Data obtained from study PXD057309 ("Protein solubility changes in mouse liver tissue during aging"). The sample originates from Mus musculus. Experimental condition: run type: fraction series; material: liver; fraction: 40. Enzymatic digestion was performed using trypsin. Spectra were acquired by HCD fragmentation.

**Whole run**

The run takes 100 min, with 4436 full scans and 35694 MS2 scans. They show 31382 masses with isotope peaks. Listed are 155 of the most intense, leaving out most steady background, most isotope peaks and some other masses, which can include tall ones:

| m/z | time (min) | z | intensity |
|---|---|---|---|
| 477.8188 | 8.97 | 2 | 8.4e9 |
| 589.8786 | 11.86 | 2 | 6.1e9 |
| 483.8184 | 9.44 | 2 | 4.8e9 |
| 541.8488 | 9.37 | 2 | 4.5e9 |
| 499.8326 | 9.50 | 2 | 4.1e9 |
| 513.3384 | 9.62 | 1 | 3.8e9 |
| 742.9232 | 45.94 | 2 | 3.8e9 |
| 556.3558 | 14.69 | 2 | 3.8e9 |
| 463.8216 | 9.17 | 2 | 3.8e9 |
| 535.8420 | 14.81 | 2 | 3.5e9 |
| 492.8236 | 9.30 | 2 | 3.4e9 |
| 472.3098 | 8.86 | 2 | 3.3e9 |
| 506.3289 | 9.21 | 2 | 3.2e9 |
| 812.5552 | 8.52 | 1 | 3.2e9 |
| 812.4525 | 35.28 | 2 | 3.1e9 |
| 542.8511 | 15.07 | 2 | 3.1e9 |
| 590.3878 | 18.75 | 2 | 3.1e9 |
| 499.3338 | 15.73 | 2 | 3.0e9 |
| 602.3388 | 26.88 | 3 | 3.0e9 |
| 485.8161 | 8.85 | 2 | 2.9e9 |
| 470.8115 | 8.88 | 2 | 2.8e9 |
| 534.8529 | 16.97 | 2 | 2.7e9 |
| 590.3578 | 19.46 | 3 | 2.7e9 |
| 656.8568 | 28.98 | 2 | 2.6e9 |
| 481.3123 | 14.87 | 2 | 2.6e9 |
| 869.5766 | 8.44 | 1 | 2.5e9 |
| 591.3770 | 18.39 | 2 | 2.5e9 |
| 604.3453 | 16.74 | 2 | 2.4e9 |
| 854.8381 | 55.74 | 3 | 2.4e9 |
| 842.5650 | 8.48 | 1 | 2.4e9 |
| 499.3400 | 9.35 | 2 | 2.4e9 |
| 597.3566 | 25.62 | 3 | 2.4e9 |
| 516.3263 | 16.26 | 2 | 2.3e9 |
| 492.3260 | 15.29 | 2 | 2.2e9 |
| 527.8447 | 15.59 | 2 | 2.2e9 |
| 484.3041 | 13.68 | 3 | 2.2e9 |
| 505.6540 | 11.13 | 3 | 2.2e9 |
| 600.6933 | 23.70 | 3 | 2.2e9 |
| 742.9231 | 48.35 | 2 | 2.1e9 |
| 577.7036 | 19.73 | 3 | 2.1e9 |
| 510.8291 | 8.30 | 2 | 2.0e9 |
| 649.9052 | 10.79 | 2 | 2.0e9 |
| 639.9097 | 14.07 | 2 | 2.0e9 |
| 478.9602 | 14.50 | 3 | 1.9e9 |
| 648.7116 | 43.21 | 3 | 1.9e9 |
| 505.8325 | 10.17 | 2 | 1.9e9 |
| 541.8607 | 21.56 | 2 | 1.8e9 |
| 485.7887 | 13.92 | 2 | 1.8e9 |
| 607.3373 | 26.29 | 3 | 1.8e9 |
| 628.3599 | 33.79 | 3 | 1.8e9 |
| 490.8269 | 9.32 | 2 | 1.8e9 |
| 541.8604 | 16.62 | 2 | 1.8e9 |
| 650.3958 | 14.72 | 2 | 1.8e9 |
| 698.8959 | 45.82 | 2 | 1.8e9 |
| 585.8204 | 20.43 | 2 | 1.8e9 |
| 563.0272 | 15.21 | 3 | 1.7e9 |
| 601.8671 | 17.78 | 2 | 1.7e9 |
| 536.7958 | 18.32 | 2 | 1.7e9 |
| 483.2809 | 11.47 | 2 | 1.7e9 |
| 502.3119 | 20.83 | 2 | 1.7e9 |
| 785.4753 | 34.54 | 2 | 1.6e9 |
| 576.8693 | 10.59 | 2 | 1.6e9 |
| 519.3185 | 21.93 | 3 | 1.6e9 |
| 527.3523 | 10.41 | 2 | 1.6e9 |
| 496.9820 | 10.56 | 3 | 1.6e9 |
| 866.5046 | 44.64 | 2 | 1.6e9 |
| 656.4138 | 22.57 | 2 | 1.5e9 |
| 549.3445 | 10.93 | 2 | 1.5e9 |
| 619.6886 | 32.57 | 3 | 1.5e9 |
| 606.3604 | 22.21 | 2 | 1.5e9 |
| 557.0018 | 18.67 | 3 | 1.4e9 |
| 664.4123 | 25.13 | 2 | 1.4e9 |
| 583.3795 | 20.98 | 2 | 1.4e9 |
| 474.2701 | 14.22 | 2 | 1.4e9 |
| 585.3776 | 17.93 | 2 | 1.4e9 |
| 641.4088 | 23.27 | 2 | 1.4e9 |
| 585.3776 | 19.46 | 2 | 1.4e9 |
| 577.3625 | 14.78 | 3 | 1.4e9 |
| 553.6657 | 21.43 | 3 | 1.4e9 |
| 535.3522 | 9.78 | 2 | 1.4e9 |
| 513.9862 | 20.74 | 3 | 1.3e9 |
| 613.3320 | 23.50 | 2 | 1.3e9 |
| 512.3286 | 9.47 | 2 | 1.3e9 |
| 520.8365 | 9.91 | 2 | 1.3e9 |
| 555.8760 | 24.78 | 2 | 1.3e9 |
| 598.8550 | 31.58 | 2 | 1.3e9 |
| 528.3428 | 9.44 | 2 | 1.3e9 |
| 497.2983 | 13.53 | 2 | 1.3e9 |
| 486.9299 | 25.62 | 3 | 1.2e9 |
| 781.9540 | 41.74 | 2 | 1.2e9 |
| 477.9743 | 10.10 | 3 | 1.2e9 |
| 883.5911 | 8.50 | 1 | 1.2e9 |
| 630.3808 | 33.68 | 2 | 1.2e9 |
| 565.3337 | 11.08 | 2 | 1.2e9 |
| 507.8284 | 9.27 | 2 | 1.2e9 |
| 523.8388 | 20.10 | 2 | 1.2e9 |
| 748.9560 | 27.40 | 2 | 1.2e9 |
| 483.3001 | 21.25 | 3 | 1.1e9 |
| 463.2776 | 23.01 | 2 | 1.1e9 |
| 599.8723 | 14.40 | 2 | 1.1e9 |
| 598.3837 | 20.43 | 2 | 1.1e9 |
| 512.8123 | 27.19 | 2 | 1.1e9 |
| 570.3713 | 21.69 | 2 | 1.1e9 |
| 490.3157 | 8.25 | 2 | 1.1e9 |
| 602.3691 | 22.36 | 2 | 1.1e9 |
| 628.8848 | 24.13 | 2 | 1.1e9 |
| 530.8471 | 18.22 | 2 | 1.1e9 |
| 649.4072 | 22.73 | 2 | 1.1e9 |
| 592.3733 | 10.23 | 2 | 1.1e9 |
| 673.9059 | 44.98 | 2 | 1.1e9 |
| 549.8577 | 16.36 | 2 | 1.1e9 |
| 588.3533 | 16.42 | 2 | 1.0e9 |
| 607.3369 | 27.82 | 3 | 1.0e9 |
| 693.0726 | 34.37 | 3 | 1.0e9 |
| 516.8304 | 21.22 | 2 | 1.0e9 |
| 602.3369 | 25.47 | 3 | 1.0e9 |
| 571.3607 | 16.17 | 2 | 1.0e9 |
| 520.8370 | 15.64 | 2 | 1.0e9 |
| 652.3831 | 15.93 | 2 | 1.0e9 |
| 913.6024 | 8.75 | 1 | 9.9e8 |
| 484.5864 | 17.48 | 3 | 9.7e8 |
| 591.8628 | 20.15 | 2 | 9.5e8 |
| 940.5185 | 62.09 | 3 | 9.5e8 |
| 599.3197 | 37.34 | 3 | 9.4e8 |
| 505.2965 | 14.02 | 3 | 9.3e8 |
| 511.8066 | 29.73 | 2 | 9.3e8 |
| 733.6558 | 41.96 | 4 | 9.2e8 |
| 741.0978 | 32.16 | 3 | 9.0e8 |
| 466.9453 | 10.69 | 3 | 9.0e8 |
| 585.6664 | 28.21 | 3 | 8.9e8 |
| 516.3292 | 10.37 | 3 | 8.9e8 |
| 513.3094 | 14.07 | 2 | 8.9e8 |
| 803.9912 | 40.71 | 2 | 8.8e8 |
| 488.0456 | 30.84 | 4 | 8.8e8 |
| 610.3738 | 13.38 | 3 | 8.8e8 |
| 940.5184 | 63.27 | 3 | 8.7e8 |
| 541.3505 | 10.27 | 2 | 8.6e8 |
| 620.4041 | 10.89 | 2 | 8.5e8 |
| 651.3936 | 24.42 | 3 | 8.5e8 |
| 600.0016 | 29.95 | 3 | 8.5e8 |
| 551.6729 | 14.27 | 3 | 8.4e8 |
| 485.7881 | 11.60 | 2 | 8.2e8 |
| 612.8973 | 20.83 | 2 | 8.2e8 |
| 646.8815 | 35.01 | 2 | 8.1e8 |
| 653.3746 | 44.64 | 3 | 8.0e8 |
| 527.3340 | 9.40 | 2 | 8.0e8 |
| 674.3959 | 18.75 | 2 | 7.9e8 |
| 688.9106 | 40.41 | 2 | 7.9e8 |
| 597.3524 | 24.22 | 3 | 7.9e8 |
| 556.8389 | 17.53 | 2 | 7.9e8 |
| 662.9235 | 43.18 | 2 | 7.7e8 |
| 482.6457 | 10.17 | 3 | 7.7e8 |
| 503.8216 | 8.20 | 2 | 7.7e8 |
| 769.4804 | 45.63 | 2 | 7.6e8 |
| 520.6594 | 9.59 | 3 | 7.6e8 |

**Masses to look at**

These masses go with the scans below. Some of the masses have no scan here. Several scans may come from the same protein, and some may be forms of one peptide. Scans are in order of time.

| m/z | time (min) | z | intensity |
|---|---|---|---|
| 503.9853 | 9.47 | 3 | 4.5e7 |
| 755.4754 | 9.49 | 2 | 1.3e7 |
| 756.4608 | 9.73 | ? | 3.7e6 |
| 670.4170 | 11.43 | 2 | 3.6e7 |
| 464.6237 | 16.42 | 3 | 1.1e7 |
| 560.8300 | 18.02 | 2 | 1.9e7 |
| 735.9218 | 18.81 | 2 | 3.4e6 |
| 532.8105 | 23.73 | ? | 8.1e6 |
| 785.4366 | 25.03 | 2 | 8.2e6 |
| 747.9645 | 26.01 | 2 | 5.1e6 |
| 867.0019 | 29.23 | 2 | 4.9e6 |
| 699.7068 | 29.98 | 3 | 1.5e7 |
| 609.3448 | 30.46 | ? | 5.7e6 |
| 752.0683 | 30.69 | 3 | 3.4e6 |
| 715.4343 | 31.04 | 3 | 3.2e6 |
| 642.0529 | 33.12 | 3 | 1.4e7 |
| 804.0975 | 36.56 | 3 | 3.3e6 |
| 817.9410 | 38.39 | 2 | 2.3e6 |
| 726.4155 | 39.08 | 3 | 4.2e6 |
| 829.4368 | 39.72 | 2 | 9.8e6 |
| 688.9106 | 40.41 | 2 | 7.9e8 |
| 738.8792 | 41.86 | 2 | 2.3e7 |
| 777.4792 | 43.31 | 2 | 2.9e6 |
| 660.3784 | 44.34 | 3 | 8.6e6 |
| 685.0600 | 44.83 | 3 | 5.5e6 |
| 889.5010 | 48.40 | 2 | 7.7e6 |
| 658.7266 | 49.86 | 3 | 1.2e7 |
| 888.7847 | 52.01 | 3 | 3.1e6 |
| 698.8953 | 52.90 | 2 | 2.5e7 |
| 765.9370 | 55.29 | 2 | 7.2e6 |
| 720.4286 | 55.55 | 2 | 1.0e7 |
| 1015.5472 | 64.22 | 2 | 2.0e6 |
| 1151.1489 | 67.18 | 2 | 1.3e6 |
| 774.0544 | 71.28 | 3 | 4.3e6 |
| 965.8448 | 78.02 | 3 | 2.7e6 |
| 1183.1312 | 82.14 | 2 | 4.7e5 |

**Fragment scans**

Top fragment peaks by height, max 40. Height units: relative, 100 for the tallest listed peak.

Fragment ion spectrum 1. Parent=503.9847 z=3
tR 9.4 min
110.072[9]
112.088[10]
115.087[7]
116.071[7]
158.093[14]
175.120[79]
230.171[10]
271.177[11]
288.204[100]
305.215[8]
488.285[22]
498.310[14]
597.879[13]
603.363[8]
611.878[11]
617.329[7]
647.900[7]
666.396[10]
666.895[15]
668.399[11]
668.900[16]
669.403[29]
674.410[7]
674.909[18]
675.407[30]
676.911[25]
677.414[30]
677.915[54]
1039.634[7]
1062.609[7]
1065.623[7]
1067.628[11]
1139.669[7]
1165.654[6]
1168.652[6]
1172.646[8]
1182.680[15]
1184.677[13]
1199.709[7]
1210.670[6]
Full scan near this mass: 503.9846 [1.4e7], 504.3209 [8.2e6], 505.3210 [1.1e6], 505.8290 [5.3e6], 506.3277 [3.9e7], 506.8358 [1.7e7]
Fragment assignments: imm. R-NH3 at 112.088, y1-NH3 at 158.093, y1 at 175.120, y2-NH3 at 271.177, y2 at 288.204, intact tag at 305.215, y4 at 488.285, parent-NH3^3+ at 498.310, b5-NH3^2+ at 603.363, b5^2+ at 611.878, y5 at 617.329
Possible peptides:
* (+304.21)-RK(+304.21)EAELR: good

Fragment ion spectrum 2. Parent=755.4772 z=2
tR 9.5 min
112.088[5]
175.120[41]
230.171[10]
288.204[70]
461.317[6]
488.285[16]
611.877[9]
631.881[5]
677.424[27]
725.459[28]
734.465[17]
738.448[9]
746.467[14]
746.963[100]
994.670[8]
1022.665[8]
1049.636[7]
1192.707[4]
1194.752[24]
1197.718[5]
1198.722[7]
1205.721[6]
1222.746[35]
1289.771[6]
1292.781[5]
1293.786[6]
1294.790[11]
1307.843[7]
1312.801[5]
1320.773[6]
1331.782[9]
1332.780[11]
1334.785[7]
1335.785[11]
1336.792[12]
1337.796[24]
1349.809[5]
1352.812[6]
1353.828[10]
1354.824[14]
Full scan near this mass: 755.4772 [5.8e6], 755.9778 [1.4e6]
Same neutral mass as scan 1, in a different charge state and at about the same time. Recurring here: scan 1's b5^2+, y1, y2 and y4.
Fragment assignments: imm. R-NH3 at 112.088, y1 at 175.120, y2 at 288.204, b1 at 461.317, y4 at 488.285, b5^2+ at 611.877, parent-H2O^2+ at 746.467, parent-NH3^2+ at 746.963, a3 at 994.670, b3 at 1022.665, y6 at 1049.636, a5 at 1194.752, b5-NH3 at 1205.721, b5 at 1222.746
Possible peptides:
* (+304.21)-RK(+304.21)EAELR: good

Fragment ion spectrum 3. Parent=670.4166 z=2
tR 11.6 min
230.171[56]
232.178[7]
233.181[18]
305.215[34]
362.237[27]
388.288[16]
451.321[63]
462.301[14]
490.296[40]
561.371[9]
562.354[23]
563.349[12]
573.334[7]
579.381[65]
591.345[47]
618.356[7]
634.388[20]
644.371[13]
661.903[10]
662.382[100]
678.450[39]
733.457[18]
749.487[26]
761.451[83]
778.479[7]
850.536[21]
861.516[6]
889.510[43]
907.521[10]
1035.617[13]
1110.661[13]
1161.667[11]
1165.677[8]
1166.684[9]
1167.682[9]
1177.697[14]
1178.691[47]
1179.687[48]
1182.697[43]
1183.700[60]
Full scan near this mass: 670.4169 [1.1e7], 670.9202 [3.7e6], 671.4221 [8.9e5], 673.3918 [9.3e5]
Fragment assignments: intact tag at 305.215, b1 at 362.237, y1 at 451.321, a2 at 462.301, b2 at 490.296, y2-H2O at 561.371, y2-NH3 at 562.354, a3 at 563.349, b3-H2O at 573.334, y2 at 579.381, b3 at 591.345, a4 at 634.388, b4-H2O at 644.371, parent-NH3^2+ at 661.903, b4 at 662.382, y3 at 678.450, a5 at 733.457, y4 at 749.487, b5 at 761.451, y5 at 850.536, a6 at 861.516, b6 at 889.510
Possible peptides:
* (+304.21)-GQTAVQK(+304.21): firm

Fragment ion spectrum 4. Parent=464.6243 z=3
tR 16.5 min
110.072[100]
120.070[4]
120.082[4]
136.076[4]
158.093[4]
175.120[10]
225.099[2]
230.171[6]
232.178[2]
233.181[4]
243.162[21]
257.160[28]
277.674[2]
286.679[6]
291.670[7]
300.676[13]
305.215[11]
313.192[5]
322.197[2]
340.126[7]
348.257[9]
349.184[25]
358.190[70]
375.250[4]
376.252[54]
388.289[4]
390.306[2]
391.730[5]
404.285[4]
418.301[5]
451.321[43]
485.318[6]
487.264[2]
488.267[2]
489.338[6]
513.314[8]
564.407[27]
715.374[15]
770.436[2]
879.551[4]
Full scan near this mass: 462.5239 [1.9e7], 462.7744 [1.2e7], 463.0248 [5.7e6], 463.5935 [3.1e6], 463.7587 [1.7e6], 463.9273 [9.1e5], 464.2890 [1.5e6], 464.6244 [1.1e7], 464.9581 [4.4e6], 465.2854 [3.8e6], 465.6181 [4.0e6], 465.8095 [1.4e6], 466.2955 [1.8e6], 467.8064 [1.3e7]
Fragment assignments: imm. H at 110.072, int(HS) at 225.099, b2^2+ at 257.160, b3-H2O^2+ at 291.670, b3^2+ at 300.676, intact tag at 305.215, a1 at 348.257, b1 at 376.252, y1 at 451.321, a2 at 485.318, b2 at 513.314, y2 at 564.407, y5 at 879.551
Possible peptides:
* (+304.21)-AHSIDLK(+304.21): fair
* (+304.21)-AHSDILK(+304.21): speculative

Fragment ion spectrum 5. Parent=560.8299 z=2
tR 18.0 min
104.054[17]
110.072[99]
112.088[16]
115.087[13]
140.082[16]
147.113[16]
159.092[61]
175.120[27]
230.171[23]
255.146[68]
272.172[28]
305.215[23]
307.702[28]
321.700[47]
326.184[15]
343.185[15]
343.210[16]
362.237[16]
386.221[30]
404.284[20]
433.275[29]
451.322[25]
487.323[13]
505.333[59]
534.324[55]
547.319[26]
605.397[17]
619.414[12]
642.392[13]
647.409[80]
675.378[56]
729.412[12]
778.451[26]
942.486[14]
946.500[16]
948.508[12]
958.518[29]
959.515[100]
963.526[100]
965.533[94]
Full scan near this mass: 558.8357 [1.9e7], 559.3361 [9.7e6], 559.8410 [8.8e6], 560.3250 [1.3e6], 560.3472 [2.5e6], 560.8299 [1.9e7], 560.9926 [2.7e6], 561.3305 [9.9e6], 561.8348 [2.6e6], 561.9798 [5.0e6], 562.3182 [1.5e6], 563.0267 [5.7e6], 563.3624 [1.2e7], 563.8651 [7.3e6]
Fragment assignments: imm. M at 104.054, imm. R-NH3 at 112.088, y1 at 175.120, y2-NH3 at 255.146, y2 at 272.172, intact tag at 305.215, y3-NH3 at 326.184, y3 at 343.210, b3 at 534.324, a4 at 619.414, b4 at 647.409, y7 at 729.412, b5 at 778.451
Possible peptides:
* (+304.21)-SAALMAPR: firm

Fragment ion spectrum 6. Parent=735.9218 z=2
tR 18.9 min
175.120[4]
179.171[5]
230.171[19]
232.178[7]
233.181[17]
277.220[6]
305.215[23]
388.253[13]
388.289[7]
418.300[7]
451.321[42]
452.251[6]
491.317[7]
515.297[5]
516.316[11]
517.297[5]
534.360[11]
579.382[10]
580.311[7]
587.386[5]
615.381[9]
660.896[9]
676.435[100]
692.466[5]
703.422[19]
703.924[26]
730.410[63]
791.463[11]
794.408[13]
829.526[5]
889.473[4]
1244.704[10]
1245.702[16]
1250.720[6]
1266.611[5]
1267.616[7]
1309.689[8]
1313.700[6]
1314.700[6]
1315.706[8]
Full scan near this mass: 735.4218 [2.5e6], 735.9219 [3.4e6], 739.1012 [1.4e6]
Fragment assignments: intact tag at 305.215, y1 at 451.321, b1 at 452.251, b2-CH4SO at 516.316, y2 at 579.382, b2 at 580.311, b3-CH4SO at 615.381, y3 at 676.435, parent-CH4SO^2+ at 703.422, parent-CH4SO^2+ M+1 at 703.924, b4-CH4SO at 730.410, y4 at 791.463, b4 at 794.408
Possible peptides:
* (+304.21)-M(+15.99)QVDPQK(+304.21) isolated at M+1: good

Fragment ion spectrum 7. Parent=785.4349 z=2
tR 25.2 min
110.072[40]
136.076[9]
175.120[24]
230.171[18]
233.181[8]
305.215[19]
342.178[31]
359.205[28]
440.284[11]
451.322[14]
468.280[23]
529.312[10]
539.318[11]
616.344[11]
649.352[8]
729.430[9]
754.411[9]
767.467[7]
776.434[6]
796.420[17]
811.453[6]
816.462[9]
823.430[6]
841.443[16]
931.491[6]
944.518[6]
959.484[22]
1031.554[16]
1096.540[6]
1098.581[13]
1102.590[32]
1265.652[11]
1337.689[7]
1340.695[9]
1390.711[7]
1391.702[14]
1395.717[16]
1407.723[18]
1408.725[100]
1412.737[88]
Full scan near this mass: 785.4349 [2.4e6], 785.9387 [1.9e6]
Fragment assignments: imm. Y at 136.076, y1 at 175.120, intact tag at 305.215, y3-NH3 at 342.178, y3 at 359.205, a1 at 440.284, b1 at 468.280, y5 at 529.312, b2 at 539.318, y6 at 616.344, y7 at 729.430, b4 at 754.411, parent-H2O^2+ at 776.434, y8 at 816.462, b5-H2O at 823.430, b5 at 841.443, y9 at 944.518, y10 at 1031.554, b8 at 1098.581, y11 at 1102.590
Possible peptides:
* (+304.21)-YASQSISGIPSR: firm

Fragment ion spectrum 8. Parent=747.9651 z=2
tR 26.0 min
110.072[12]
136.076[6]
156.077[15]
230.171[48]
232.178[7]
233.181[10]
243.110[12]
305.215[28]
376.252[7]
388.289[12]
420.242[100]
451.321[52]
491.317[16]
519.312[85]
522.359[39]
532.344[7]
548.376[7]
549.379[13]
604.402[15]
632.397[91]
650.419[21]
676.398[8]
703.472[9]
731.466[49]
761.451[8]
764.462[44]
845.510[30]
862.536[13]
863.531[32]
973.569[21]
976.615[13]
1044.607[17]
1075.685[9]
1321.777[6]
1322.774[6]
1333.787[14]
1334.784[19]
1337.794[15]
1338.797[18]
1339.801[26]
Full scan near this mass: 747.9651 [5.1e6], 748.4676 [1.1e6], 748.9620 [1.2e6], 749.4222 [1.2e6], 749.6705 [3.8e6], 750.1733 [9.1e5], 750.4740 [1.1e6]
Fragment assignments: int(NQ) at 243.110, intact tag at 305.215, b1 at 420.242, y1 at 451.321, a2 at 491.317, b2 at 519.312, y2 at 522.359, a3 at 604.402, b3 at 632.397, y3 at 650.419, a4 at 703.472, b4 at 731.466, y4 at 764.462, b5 at 845.510, y5 at 863.531, b6 at 973.569, y6 at 976.615, b7 at 1044.607, y7 at 1075.685
Possible peptides:
* (+304.21)-DVIVNQAK(+304.21): firm

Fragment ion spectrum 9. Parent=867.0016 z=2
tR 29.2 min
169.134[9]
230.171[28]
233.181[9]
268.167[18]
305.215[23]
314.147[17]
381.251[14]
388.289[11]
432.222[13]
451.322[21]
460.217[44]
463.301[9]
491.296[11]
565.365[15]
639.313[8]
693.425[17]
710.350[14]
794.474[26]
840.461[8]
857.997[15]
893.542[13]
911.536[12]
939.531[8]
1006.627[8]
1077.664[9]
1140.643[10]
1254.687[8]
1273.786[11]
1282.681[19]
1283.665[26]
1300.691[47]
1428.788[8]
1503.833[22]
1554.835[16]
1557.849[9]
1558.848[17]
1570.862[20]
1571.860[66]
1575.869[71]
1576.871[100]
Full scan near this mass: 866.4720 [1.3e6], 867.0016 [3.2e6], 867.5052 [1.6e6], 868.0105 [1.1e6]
Fragment assignments: int(PVA) at 268.167, intact tag at 305.215, int(PVAL) at 381.251, a4 at 432.222, y1 at 451.322, b4 at 460.217, y2 at 565.365, b6-NH3 at 639.313, y4 at 693.425, b7-NH3 at 710.350, y5 at 794.474, b8 at 840.461, parent-H2O^2+ at 857.997, y6 at 893.542, a9 at 911.536, b9 at 939.531, y7 at 1006.627, y8 at 1077.664, a13 at 1254.687, y10 at 1273.786, b13 at 1282.681
Possible peptides:
* (+42.01)-SSSRPVALVTGANK(+304.21): firm

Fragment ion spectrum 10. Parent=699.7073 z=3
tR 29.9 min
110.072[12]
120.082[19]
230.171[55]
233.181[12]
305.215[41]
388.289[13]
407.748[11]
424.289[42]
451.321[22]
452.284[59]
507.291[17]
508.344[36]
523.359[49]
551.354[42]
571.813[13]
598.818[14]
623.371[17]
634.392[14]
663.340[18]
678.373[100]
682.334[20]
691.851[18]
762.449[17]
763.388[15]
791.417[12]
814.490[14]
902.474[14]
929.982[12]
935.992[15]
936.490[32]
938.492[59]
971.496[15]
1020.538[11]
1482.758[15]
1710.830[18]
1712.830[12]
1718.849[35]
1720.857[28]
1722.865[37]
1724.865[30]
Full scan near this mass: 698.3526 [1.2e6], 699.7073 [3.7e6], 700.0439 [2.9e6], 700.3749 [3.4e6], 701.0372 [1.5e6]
Fragment assignments: imm. F at 120.082, intact tag at 305.215, a1 at 424.289, y1 at 451.321, b1 at 452.284, y6^2+ at 507.291, y2 at 508.344, a2 at 523.359, b2 at 551.354, y7^2+ at 571.813, y3 at 623.371, b3-CH4SO at 634.392, parent-CH4SO^3+ at 678.373, y9-NH3^2+ at 691.851, y4-NH3 at 762.449, b6-CH4SO at 1020.538, y10-CH4SO at 1482.758
Possible peptides:
* (+304.21)-FVM(+15.99)QEEFSRDGK(+304.21): firm

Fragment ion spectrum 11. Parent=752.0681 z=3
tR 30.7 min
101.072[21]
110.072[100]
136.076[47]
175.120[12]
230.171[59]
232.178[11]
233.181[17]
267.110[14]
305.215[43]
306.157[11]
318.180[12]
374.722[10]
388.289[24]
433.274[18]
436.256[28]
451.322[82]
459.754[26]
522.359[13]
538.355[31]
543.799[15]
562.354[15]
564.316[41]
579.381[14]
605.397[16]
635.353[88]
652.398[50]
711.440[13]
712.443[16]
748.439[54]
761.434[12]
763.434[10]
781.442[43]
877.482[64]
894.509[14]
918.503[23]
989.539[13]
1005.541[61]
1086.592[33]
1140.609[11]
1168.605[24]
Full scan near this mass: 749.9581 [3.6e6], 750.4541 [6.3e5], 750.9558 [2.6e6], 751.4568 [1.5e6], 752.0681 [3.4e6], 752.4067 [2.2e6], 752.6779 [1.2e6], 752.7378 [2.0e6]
Fragment assignments: imm. Q at 101.072, imm. H at 110.072, imm. Y at 136.076, int(HE) at 267.110, intact tag at 305.215, int(PAH) at 306.157, b1 at 436.256, y1 at 451.322, y5^2+ at 459.754, y2 at 538.355, y7^2+ at 543.799, b2 at 564.316, b3 at 635.353, y3 at 652.398, b4 at 748.439, y4-H2O at 763.434, y4 at 781.442, b5 at 877.482, y5 at 918.503, y6 at 989.539, b6 at 1005.541, y7 at 1086.592, a7 at 1140.609, b7 at 1168.605
Possible peptides:
* (+304.21)-MQALEQYPAHENSK(+304.21): firm

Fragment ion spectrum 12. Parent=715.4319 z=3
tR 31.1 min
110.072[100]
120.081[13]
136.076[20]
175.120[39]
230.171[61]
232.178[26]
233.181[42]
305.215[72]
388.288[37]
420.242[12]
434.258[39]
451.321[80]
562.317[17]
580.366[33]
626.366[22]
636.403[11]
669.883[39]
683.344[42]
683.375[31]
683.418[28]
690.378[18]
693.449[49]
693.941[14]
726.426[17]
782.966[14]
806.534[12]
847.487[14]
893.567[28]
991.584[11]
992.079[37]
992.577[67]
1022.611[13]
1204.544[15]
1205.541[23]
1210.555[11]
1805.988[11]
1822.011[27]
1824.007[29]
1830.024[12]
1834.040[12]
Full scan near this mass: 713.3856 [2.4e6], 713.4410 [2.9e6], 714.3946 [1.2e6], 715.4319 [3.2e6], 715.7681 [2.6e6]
Fragment assignments: intact tag at 305.215, b1 at 434.258, y1 at 451.321, b2 at 562.317, y2 at 580.366, b5^2+ at 626.366, b6^2+ at 669.883, b3 at 690.378, y3 at 693.449, b7^2+ at 726.426, b8^2+ at 782.966, y4 at 806.534, b9^2+ at 847.487, y5 at 893.567, y6 at 1022.611
Possible peptides:
* (+304.21)-EQQK(+304.21)ESILEK(+304.21): firm

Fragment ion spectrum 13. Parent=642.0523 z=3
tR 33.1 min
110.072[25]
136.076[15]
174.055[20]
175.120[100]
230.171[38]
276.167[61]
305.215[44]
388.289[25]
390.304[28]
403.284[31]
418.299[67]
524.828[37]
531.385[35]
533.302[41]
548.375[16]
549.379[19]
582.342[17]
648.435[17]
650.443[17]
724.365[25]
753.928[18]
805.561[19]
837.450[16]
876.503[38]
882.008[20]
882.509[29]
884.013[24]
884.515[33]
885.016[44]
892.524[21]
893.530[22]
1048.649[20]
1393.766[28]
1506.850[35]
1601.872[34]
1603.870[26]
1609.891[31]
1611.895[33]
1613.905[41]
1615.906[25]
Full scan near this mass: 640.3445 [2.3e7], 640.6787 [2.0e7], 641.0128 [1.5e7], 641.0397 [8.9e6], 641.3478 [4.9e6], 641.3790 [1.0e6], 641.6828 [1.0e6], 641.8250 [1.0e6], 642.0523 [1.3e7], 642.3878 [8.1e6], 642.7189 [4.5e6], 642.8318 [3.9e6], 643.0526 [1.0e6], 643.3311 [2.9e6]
Fragment assignments: y1 at 175.120, intact tag at 305.215, a1 at 390.304, y4^2+ at 403.284, b1 at 418.299, y6^2+ at 524.828, b2 at 531.385, y7^2+ at 582.342, y10^2+ at 753.928, y4 at 805.561, b5 at 876.503, y6 at 1048.649, y9 at 1393.766, y10 at 1506.850
Possible peptides:
* (+304.21)-ILTEDQDK(+304.21)VVR: firm

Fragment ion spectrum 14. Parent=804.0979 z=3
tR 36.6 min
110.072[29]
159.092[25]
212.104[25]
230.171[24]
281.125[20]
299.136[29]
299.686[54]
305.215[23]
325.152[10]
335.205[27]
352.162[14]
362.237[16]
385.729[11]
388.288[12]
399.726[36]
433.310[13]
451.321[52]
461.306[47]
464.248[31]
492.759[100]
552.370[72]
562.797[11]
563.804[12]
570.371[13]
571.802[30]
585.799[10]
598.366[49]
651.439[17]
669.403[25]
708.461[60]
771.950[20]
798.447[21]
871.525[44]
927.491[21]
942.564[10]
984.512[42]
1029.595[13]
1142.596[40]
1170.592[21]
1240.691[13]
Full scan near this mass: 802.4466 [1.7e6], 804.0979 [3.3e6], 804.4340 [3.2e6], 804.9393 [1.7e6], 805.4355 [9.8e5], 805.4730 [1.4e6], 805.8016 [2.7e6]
Fragment assignments: imm. H at 110.072, imm. W at 159.092, int(PN) at 212.104, int(PNS-H2O) at 281.125, int(PNS) at 299.136, b3^2+ at 299.686, intact tag at 305.215, b4^2+ at 335.205, b1 at 362.237, b5^2+ at 399.726, a2 at 433.310, y1 at 451.321, b2 at 461.306, b6^2+ at 464.248, b7^2+ at 492.759, y2 at 552.370, y8-NH3^2+ at 563.804, a3 at 570.371, b8^2+ at 585.799, b3 at 598.366, y3 at 651.439, b4 at 669.403, y4 at 708.461, b5 at 798.447, y5 at 871.525, b6 at 927.491, y6 at 942.564, b7 at 984.512, y7 at 1029.595, a8 at 1142.596, b8 at 1170.592, y9 at 1240.691
Possible peptides:
* (+304.21)-GVHAEEGWPNSAYGVTK(+304.21): firm

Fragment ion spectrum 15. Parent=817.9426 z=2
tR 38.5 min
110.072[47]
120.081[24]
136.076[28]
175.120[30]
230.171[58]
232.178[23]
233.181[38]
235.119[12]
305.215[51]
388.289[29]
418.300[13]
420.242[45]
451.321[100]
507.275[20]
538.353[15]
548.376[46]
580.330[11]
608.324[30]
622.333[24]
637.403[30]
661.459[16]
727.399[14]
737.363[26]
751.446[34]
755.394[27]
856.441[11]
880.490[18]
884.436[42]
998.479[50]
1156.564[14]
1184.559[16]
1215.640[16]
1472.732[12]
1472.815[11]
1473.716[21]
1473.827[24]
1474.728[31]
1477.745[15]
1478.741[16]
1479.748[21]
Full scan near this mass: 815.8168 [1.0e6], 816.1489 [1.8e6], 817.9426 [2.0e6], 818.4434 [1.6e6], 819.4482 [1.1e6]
Fragment assignments: imm. F at 120.081, intact tag at 305.215, b1 at 420.242, y1 at 451.321, b2 at 507.275, a3 at 580.330, b3 at 608.324, y2 at 637.403, a4 at 727.399, y3 at 751.446, b4 at 755.394, a5 at 856.441, y4 at 880.490, b5 at 884.436, b6 at 998.479, a7 at 1156.564, b7 at 1184.559, y7 at 1215.640
Possible peptides:
* (+304.21)-DSTFENWK(+304.21): firm

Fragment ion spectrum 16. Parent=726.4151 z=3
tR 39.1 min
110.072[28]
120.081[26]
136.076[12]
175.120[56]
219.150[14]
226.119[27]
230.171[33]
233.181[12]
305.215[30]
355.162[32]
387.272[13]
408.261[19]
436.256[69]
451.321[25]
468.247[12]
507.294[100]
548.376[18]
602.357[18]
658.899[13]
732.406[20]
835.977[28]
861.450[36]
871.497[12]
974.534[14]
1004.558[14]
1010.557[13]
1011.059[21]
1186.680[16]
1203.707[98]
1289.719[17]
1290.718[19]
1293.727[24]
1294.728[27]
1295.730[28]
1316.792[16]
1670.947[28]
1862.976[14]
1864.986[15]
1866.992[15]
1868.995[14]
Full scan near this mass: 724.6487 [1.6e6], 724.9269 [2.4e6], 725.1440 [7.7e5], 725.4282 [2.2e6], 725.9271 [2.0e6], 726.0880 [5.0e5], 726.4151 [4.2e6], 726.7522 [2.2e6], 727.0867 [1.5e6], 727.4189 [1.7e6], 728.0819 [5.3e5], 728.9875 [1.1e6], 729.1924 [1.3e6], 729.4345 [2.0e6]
Fragment assignments: y1 at 175.120, int(PQ) at 226.119, intact tag at 305.215, int(PQE) at 355.162, a1 at 408.261, b1 at 436.256, int(PQEL) at 468.247, b2 at 507.294, y7^2+ at 602.357, y8^2+ at 658.899, b4 at 732.406, y11^2+ at 835.977, b5 at 861.450, y12^2+ at 871.497, b6 at 974.534, y7-NH3 at 1186.680, y7 at 1203.707, b9-H2O at 1294.728, b9-H2O M+1 at 1295.730, y8 at 1316.792, y11 at 1670.947
Possible peptides:
* (+304.21)-MAPQELPLQEK(+304.21)ER: firm

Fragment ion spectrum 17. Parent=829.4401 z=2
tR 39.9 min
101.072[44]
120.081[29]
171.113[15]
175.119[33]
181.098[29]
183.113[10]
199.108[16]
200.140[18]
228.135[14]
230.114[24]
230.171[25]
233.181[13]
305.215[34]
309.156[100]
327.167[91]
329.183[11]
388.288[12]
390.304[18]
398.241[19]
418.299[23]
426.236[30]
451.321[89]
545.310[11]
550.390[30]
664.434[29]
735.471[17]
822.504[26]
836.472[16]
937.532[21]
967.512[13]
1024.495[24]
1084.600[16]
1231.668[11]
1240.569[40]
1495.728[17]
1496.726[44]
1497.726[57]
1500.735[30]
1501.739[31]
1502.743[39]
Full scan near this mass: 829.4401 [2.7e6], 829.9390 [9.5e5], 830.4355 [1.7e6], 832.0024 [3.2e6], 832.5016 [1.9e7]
Fragment assignments: imm. Q at 101.072, y1 at 175.119, intact tag at 305.215, a1 at 390.304, b1 at 418.299, b5 at 836.472, b6 at 967.512, y9 at 1024.495, y11 at 1240.569
Possible peptides:
* (+304.21)-ISETTMLQSGMR: good

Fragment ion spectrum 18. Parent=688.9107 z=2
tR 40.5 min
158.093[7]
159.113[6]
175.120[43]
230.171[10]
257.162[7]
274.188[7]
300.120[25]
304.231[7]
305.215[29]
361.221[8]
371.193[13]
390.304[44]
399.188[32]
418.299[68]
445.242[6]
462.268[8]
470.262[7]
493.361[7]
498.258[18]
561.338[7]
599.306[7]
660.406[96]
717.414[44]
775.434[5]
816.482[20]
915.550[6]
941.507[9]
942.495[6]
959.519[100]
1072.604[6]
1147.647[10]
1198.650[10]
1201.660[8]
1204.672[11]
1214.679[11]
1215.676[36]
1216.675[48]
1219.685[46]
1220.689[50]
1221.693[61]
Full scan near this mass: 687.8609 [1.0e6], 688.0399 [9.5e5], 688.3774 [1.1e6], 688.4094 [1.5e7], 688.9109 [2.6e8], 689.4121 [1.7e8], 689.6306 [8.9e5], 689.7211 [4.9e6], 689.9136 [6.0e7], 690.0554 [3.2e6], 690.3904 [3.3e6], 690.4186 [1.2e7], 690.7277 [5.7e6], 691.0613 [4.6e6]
Fragment assignments: y1-NH3 at 158.093, y1 at 175.120, y2-NH3 at 257.162, y2 at 274.188, int(PSD) at 300.120, intact tag at 305.215, y3 at 361.221, a1 at 390.304, int(PSDV) at 399.188, b1 at 418.299, y4-NH3 at 445.242, y4 at 462.268, int(PSDVV) at 498.258, y5 at 561.338, int(PSDVVT) at 599.306, y6 at 660.406, b4 at 717.414, y7 at 775.434, b5 at 816.482, b6 at 915.550, y9-H2O at 941.507, y9-NH3 at 942.495, y9 at 959.519
Possible peptides:
* (+304.21)-LPSDVVTSVR: firm

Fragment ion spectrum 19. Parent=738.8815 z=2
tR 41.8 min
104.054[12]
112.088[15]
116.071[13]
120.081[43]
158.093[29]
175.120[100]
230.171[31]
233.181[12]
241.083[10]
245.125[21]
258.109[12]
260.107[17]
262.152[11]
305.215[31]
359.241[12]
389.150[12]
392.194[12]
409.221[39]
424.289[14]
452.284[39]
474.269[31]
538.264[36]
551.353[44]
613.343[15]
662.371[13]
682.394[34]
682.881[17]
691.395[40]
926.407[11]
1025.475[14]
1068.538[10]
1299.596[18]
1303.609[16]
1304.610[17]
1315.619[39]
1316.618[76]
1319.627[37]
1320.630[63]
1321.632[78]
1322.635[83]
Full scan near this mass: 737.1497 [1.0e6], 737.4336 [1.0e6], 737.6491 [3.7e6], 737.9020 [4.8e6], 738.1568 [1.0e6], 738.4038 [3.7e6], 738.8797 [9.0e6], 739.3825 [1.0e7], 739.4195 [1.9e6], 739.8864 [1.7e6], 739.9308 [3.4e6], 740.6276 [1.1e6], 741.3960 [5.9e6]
Fragment assignments: imm. M at 104.054, imm. R-NH3 at 112.088, imm. F at 120.081, y1-NH3 at 158.093, y1 at 175.120, y2-NH3 at 245.125, y2 at 262.152, intact tag at 305.215, int(MQE) at 389.150, y3-NH3 at 392.194, y3 at 409.221, a1 at 424.289, b1 at 452.284, y4 at 538.264, b2 at 551.353, b3 at 682.394, y7 at 926.407, y8 at 1025.475, b6 at 1068.538
Possible peptides:
* (+304.21)-FVMQEEFSR: firm

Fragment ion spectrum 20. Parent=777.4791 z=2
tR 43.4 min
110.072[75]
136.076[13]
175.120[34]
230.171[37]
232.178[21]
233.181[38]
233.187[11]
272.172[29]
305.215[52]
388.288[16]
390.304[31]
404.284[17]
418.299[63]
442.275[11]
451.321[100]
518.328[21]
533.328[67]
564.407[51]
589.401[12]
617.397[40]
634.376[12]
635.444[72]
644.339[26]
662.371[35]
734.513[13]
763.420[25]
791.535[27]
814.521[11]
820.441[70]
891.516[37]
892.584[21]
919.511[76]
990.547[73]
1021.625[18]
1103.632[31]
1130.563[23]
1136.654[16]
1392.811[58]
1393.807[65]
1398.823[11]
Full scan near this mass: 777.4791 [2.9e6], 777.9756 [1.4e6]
Fragment assignments: intact tag at 305.215, a1 at 390.304, b1 at 418.299, y1 at 451.321, b2 at 533.328, y2 at 564.407, a3 at 634.376, y3 at 635.444, b3 at 662.371, y4 at 734.513, b4 at 763.420, y5 at 791.535, b5 at 820.441, a6 at 891.516, y6 at 892.584, b6 at 919.511, b7 at 990.547, y7 at 1021.625, b8 at 1103.632, y8 at 1136.654
Possible peptides:
* (+304.21)-LDETGVALK(+304.21): firm

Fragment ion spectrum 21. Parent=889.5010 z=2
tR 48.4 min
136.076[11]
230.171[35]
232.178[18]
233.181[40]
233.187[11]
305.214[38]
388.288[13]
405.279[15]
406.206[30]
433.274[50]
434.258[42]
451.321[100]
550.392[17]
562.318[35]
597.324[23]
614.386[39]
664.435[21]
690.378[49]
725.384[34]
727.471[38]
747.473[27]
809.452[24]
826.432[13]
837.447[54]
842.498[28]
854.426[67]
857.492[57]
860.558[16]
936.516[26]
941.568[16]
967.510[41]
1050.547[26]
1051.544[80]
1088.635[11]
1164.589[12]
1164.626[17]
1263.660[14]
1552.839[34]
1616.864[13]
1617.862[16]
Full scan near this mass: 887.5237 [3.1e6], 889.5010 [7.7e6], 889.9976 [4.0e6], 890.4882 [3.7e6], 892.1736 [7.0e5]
Fragment assignments: imm. Y at 136.076, intact tag at 305.214, a1 at 405.279, b1 at 433.274, y1 at 451.321, b2 at 562.318, y2 at 614.386, b3 at 690.378, y3 at 727.471, a4 at 809.452, b4 at 837.447, y4 at 842.498, b5 at 936.516, y5 at 941.568, b6 at 1051.544, y6 at 1088.635, b7 at 1164.626
Possible peptides:
* (+304.21)-QEQFVDLYK(+304.21): good
Likely also present: (+304.21)-EYQELM(+15.99)NVK(+304.21) (2+, m/z 889.49): y2 at 550.392, b2 at 597.324, y3 at 664.435, b3 at 725.384, b4 at 854.426, b5 at 967.510

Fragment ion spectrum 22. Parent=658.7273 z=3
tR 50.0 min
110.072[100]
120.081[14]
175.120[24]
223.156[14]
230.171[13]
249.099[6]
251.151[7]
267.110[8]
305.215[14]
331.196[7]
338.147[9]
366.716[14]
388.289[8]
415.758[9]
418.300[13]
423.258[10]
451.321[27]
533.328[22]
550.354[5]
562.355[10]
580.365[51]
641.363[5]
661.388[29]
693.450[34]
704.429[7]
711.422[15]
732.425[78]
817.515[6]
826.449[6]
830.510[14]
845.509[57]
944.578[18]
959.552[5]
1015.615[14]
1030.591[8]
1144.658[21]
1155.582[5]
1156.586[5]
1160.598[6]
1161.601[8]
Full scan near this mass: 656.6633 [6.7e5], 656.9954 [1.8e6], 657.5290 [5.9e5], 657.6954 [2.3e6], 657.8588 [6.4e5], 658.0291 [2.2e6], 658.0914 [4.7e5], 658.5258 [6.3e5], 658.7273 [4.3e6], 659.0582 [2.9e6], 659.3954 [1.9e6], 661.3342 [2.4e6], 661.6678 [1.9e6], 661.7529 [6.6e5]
Fragment assignments: imm. H at 110.072, int(HI-CO) at 223.156, int(EH-H2O) at 249.099, int(HI) at 251.151, int(EH) at 267.110, intact tag at 305.215, int(AEH) at 338.147, y4^2+ at 415.758, b1 at 418.300, y1 at 451.321, b2 at 533.328, y2-H2O at 562.355, y2 at 580.365, b9^2+ at 641.363, b3 at 661.388, y3 at 693.450, a4 at 704.429, b4 at 732.425, a5 at 817.515, y4 at 830.510, b5 at 845.509, b6 at 944.578, y5 at 959.552, b7 at 1015.615, y6 at 1030.591, b8 at 1144.658
Possible peptides:
* (+304.21)-LDQALVAEHIEK(+304.21): firm

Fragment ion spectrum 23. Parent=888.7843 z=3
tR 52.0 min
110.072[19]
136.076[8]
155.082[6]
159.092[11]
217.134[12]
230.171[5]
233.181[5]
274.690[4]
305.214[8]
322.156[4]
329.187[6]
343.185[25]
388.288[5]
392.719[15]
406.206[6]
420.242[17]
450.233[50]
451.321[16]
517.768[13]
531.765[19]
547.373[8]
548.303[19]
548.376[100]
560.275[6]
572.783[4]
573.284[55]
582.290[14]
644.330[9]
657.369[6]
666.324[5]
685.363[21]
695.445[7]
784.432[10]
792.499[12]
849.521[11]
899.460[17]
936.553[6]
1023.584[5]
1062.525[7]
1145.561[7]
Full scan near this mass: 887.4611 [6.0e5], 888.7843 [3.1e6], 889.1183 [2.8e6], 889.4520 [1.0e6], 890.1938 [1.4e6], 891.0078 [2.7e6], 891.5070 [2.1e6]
Fragment assignments: imm. H at 110.072, imm. Y at 136.076, int(GP) at 155.082, imm. W at 159.092, y2^2+ at 274.690, intact tag at 305.214, b3^2+ at 343.185, b4^2+ at 392.719, b1 at 420.242, b5^2+ at 450.233, y1 at 451.321, b6^2+ at 531.765, b2 at 548.303, y2 at 548.376, b7-H2O^2+ at 573.284, b7^2+ at 582.290, a3 at 657.369, b8-H2O^2+ at 666.324, b3 at 685.363, y3 at 695.445, b4 at 784.432, y4 at 792.499, y5 at 849.521, b5 at 899.460, y6 at 936.553, y7 at 1023.584, b6 at 1062.525, b7-H2O at 1145.561
Possible peptides:
* (+304.21)-DQHVDYTWYESSGPFPK(+304.21): firm

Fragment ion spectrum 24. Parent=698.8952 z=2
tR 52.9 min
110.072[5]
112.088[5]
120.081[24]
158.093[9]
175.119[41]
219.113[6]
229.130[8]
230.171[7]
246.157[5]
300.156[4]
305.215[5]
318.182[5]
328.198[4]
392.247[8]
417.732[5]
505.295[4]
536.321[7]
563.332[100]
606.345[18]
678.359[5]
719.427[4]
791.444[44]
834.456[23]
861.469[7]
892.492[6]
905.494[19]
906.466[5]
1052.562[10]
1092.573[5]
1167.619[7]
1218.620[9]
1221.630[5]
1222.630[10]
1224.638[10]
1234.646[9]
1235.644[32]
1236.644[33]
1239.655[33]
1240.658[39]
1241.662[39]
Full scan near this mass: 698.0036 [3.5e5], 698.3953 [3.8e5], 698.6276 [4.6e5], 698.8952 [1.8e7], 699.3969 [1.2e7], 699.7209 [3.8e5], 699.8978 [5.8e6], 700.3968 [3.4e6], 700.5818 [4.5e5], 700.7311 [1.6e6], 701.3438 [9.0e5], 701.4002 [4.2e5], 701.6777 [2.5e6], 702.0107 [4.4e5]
Fragment assignments: imm. R-NH3 at 112.088, imm. F at 120.081, y1-NH3 at 158.093, y1 at 175.119, int(AF) at 219.113, y2-NH3 at 229.130, y2 at 246.157, int(LDA) at 300.156, intact tag at 305.215, int(AFV) at 318.182, y3-NH3 at 328.198, b1 at 392.247, y5 at 563.332, b3 at 606.345, y6 at 678.359, b4 at 719.427, y7 at 791.444, b5 at 834.456, b6 at 905.494, y8 at 906.466, b7 at 1052.562
Possible peptides:
* (+304.21)-SVDLDAFVAR: firm

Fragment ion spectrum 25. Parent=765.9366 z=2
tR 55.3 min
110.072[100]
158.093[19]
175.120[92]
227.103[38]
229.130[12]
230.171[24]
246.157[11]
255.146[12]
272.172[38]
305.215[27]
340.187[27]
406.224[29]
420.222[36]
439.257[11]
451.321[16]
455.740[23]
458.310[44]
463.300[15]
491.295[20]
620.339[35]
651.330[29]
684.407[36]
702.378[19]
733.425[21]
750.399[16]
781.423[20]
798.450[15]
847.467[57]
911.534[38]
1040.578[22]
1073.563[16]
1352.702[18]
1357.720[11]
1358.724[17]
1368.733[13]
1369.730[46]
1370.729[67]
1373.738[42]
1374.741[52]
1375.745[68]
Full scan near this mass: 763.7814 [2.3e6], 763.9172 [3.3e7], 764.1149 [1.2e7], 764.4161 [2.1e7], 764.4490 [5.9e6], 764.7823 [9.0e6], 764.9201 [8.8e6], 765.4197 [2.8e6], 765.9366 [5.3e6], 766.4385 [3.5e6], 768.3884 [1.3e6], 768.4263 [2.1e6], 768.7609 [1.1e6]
Fragment assignments: y1-NH3 at 158.093, y1 at 175.120, y2-NH3 at 229.130, y2 at 246.157, intact tag at 305.215, int(PEI) at 340.187, int(PEIV) at 439.257, y4 at 458.310, a1 at 463.300, b1 at 491.295, b2 at 620.339, y6 at 684.407, b3 at 733.425, y7-NH3 at 781.423, y7 at 798.450, b4 at 847.467, y8 at 911.534, y9 at 1040.578, b6 at 1073.563
Possible peptides:
* (+304.21)-WELNPEIVAR: firm

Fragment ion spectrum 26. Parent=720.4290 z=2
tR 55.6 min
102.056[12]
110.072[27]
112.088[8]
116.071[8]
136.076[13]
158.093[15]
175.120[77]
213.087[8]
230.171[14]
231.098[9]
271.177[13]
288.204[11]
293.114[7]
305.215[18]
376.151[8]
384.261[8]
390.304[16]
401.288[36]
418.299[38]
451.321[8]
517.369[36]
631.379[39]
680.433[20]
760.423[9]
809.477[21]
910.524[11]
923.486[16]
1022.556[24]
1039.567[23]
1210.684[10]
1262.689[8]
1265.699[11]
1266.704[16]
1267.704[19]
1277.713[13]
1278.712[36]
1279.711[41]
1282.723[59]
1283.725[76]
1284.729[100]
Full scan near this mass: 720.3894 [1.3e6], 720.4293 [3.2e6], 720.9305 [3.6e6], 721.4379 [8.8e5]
Fragment assignments: imm. E at 102.056, imm. R-NH3 at 112.088, imm. Y at 136.076, y1-NH3 at 158.093, y1 at 175.120, int(ET-H2O) at 213.087, int(ET) at 231.098, y2-NH3 at 271.177, y2 at 288.204, int(YE) at 293.114, intact tag at 305.215, y3-NH3 at 384.261, a1 at 390.304, y3 at 401.288, b1 at 418.299, b2 at 517.369, y5 at 631.379, b3 at 680.433, y6 at 760.423, b4 at 809.477, b5 at 910.524, y7 at 923.486, y8 at 1022.556, b6 at 1039.567
Possible peptides:
* (+304.21)-LVYETELLR: firm

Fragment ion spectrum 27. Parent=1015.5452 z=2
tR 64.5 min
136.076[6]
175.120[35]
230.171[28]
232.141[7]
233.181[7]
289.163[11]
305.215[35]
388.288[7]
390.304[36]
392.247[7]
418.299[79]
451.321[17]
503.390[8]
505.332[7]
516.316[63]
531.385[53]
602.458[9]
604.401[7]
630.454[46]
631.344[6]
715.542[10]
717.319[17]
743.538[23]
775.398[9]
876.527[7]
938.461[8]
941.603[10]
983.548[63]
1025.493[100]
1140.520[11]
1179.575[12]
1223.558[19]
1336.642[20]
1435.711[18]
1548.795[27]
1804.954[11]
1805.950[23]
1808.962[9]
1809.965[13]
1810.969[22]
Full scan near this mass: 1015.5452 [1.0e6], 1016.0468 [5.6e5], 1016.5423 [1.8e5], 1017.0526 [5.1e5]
Fragment assignments: imm. Y at 136.076, y1 at 175.120, intact tag at 305.215, a1 at 390.304, b1 at 418.299, a2 at 503.390, y4 at 516.316, b2 at 531.385, a3 at 602.458, b3 at 630.454, y5 at 631.344, a4 at 715.542, b4 at 743.538, y7 at 775.398, y8 at 938.461, b6-CH4SO at 941.603, parent-CH4SO^2+ at 983.548, y9 at 1025.493, y10 at 1140.520, y11-CH4SO at 1223.558, y12-CH4SO at 1336.642, y13-CH4SO at 1435.711, y14-CH4SO at 1548.795
Possible peptides:
* (+304.21)-IIVIM(+15.99)DSYGSDLVER: firm

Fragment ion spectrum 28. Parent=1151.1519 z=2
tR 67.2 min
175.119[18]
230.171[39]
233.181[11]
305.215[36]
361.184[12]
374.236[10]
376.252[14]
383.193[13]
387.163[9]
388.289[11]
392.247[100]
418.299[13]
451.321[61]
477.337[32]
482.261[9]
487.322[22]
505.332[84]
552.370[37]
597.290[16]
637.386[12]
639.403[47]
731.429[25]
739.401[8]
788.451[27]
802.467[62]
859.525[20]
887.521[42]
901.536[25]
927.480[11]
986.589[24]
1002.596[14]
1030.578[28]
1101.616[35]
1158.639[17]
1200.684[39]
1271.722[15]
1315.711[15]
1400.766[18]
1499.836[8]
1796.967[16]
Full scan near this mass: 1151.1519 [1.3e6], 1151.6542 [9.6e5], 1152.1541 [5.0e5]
Fragment assignments: intact tag at 305.215, int(PEGV) at 383.193, b1 at 392.247, y1 at 451.321, a2 at 477.337, int(PEGVV) at 482.261, b2-H2O at 487.322, b2 at 505.332, y2 at 552.370, int(PEGVVD) at 597.290, y3 at 639.403, b4 at 731.429, b5 at 788.451, y4 at 802.467, a6 at 859.525, b6 at 887.521, y5 at 901.536, b7 at 986.589, y6 at 1030.578, b8 at 1101.616, b9 at 1158.639, y8 at 1200.684, b10 at 1271.722, y9 at 1315.711, b11 at 1400.766, b12 at 1499.836, y14 at 1796.967
Possible peptides:
* (+304.21)-SLPEGVVDGIEVYSTK(+304.21): firm

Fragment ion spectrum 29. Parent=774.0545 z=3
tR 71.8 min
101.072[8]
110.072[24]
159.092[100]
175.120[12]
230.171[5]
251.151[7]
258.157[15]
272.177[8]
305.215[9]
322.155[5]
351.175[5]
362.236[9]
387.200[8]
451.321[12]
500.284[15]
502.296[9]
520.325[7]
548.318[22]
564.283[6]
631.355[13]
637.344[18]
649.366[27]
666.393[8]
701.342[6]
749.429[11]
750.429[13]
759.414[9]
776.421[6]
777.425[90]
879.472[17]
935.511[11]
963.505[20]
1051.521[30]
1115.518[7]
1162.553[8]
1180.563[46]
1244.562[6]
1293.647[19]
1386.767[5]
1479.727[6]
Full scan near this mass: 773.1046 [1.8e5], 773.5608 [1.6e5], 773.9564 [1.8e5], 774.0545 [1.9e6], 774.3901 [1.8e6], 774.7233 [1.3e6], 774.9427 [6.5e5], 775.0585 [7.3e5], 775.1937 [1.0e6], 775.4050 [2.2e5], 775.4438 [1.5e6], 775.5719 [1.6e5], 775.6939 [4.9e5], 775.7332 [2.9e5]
Fragment assignments: imm. Q at 101.072, imm. H at 110.072, imm. W at 159.092, y1 at 175.120, int(LH) at 251.151, y2-CH4SO at 258.157, intact tag at 305.215, y2 at 322.155, y5^2+ at 351.175, b1 at 362.236, y3-CH4SO at 387.200, y4-CH4SO at 500.284, a2 at 520.325, b2 at 548.318, y4 at 564.283, b3-H2O at 631.355, y5-CH4SO at 637.344, b3 at 649.366, y5 at 701.342, a4 at 749.429, y6-CH4SO at 750.429, b4-H2O at 759.414, b4 at 777.425, y7-CH4SO at 879.472, a5 at 935.511, b5 at 963.505, y9-CH4SO at 1051.521, y9 at 1115.518, y10-CH4SO at 1180.563, y10 at 1244.562, y11-CH4SO at 1293.647, y12-CH4SO at 1479.727
Possible peptides:
* (+304.21)-GWTQWIEGDELHLEM(+15.99)R: firm

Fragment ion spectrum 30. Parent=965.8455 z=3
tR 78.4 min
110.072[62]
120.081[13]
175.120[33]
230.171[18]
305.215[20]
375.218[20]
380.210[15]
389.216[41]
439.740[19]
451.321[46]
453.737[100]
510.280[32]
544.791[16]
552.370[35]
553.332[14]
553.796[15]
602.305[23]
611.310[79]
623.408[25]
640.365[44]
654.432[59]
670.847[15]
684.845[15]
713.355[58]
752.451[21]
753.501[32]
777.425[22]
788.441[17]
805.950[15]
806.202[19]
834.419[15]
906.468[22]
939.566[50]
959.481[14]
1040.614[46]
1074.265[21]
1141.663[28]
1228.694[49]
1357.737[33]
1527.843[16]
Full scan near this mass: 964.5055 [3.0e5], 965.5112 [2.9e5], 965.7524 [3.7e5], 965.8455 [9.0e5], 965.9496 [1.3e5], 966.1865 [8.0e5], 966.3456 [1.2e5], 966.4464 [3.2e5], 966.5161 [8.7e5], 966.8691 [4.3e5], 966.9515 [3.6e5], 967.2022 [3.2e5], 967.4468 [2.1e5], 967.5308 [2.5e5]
Fragment assignments: imm. H at 110.072, imm. F at 120.081, y1 at 175.120, intact tag at 305.215, b4-H2O^2+ at 380.210, b4^2+ at 389.216, b5^2+ at 453.737, b6^2+ at 510.280, b7-H2O^2+ at 544.791, b2 at 553.332, b7^2+ at 553.796, b8-H2O^2+ at 602.305, b8^2+ at 611.310, b3 at 640.365, y6 at 654.432, b9^2+ at 684.845, b10^2+ at 713.355, y7 at 753.501, b4 at 777.425, b12^2+ at 834.419, b5 at 906.468, y9 at 939.566, y10 at 1040.614, y11 at 1141.663, y12 at 1228.694, y13 at 1357.737, y15 at 1527.843
Possible peptides:
* (+304.21)-TFSHELSDFGLESTTGEVPVVAIR: firm

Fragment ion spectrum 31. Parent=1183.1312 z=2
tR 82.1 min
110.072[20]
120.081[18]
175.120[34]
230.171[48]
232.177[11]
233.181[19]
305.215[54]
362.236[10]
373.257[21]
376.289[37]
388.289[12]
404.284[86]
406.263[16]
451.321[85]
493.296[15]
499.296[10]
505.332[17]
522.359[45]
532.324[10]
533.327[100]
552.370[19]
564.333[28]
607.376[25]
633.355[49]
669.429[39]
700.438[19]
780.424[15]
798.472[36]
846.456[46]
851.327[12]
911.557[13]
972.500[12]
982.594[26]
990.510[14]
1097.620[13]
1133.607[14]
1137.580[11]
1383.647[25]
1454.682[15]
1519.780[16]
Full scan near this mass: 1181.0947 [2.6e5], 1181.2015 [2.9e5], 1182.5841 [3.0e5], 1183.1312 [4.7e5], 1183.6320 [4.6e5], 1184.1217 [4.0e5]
Fragment assignments: imm. F at 120.081, intact tag at 305.215, a1 at 376.289, b1 at 404.284, y1 at 451.321, a2 at 505.332, y2 at 522.359, b2 at 533.327, y3 at 669.429, y4 at 798.472, b5 at 846.456, y5 at 911.557, b7-H2O at 972.500, y6 at 982.594, b7 at 990.510, y7 at 1097.620, b8 at 1137.580, b10 at 1383.647, b11 at 1454.682, y11 at 1519.780
Possible peptides:
* (+304.21)-VEPTDGSFMDAIEFAK(+304.21): good

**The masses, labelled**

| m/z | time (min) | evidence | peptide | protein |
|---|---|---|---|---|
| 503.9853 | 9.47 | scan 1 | (+304.21)-RK(+304.21)EAELR | Acsl1 (or a close relative) |
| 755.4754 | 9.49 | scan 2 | (+304.21)-RK(+304.21)EAELR | Acsl1 (or a close relative) |
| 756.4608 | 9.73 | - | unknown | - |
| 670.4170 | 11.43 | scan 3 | (+304.21)-GQTAVQK(+304.21) | Cbr1 |
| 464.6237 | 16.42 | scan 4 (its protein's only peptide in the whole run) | (+304.21)-AHSIDLK(+304.21) (uncertain) | Rtel1, if the peptide is right (rests on one peptide) |
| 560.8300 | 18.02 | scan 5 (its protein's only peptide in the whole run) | (+304.21)-SAALMAPR | Clec4f (rests on one peptide) |
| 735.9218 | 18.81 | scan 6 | (+304.21)-M(+15.99)QVDPQK(+304.21) isolated at M+1 | Slc25a3 |
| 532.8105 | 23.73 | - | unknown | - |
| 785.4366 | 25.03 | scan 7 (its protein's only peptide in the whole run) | (+304.21)-YASQSISGIPSR | Igkv5-39 (rests on one peptide) |
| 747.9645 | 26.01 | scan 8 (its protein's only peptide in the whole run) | (+304.21)-DVIVNQAK(+304.21) | Eml4 (rests on one peptide) |
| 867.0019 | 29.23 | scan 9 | (+42.01)-SSSRPVALVTGANK(+304.21) | Cbr1 |
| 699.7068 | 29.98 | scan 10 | (+304.21)-FVM(+15.99)QEEFSRDGK(+304.21) | Pdia3 |
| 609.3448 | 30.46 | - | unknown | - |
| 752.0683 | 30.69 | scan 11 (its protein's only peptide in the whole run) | (+304.21)-MQALEQYPAHENSK(+304.21) | Rnmt (rests on one peptide) |
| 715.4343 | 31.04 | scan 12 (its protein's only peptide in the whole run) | (+304.21)-EQQK(+304.21)ESILEK(+304.21) | Slu7 (rests on one peptide) |
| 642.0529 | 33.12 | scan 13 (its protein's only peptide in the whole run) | (+304.21)-ILTEDQDK(+304.21)VVR | Map3k5 (rests on one peptide) |
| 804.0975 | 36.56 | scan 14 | (+304.21)-GVHAEEGWPNSAYGVTK(+304.21) | Cbr1 |
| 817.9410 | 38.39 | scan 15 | (+304.21)-DSTFENWK(+304.21) | Cox16 |
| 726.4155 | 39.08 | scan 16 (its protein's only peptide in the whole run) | (+304.21)-MAPQELPLQEK(+304.21)ER | Xrcc4 (rests on one peptide) |
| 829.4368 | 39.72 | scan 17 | (+304.21)-ISETTMLQSGMR | Afdn |
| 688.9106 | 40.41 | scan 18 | (+304.21)-LPSDVVTSVR | Oat |
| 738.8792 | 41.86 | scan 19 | (+304.21)-FVMQEEFSR | Pdia3 |
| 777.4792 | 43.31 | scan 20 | (+304.21)-LDETGVALK(+304.21) | Top2b |
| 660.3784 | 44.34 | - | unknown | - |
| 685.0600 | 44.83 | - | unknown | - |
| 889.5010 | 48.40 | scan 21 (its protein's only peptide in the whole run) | (+304.21)-QEQFVDLYK(+304.21) | Atp13a1 (rests on one peptide) |
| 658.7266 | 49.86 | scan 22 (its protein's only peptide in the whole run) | (+304.21)-LDQALVAEHIEK(+304.21) | Rasgrp2 (rests on one peptide) |
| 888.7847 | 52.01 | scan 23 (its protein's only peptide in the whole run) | (+304.21)-DQHVDYTWYESSGPFPK(+304.21) | Cd48 (rests on one peptide) |
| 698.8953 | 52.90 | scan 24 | (+304.21)-SVDLDAFVAR | Cd2ap |
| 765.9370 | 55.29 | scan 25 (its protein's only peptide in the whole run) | (+304.21)-WELNPEIVAR | Mrpl9 (rests on one peptide) |
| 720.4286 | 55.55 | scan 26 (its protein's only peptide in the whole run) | (+304.21)-LVYETELLR | Golgb1 (rests on one peptide) |
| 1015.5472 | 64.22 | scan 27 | (+304.21)-IIVIM(+15.99)DSYGSDLVER | Acsl1 |
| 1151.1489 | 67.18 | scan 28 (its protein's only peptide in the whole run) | (+304.21)-SLPEGVVDGIEVYSTK(+304.21) | Itih3 (rests on one peptide) |
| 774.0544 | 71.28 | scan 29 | (+304.21)-GWTQWIEGDELHLEM(+15.99)R | Rbp1 |
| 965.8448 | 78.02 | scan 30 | (+304.21)-TFSHELSDFGLESTTGEVPVVAIR | Pdia3 |
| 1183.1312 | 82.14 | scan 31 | (+304.21)-VEPTDGSFMDAIEFAK(+304.21) | Adhfe1 |

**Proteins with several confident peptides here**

- Scans 1, 2 and 27: 2 peptides of Long-chain-fatty-acid--CoA ligase 1 (Acsl1, P41216). These scans cover residues 224-238 and 397-403 of its 699 residues. 1 of the peptides could also come from a close relative.
- Scans 3, 9 and 14: 3 peptides of Carbonyl reductase [NADPH] 1 (Cbr1, P48758). These scans cover residues 2-15, 43-49 and 182-198 of its 277 residues.
- Scans 10, 19 and 30: 3 peptides of Protein disulfide-isomerase A3 (Pdia3, P27773). These scans cover residues 306-329 and 336-347 of its 505 residues.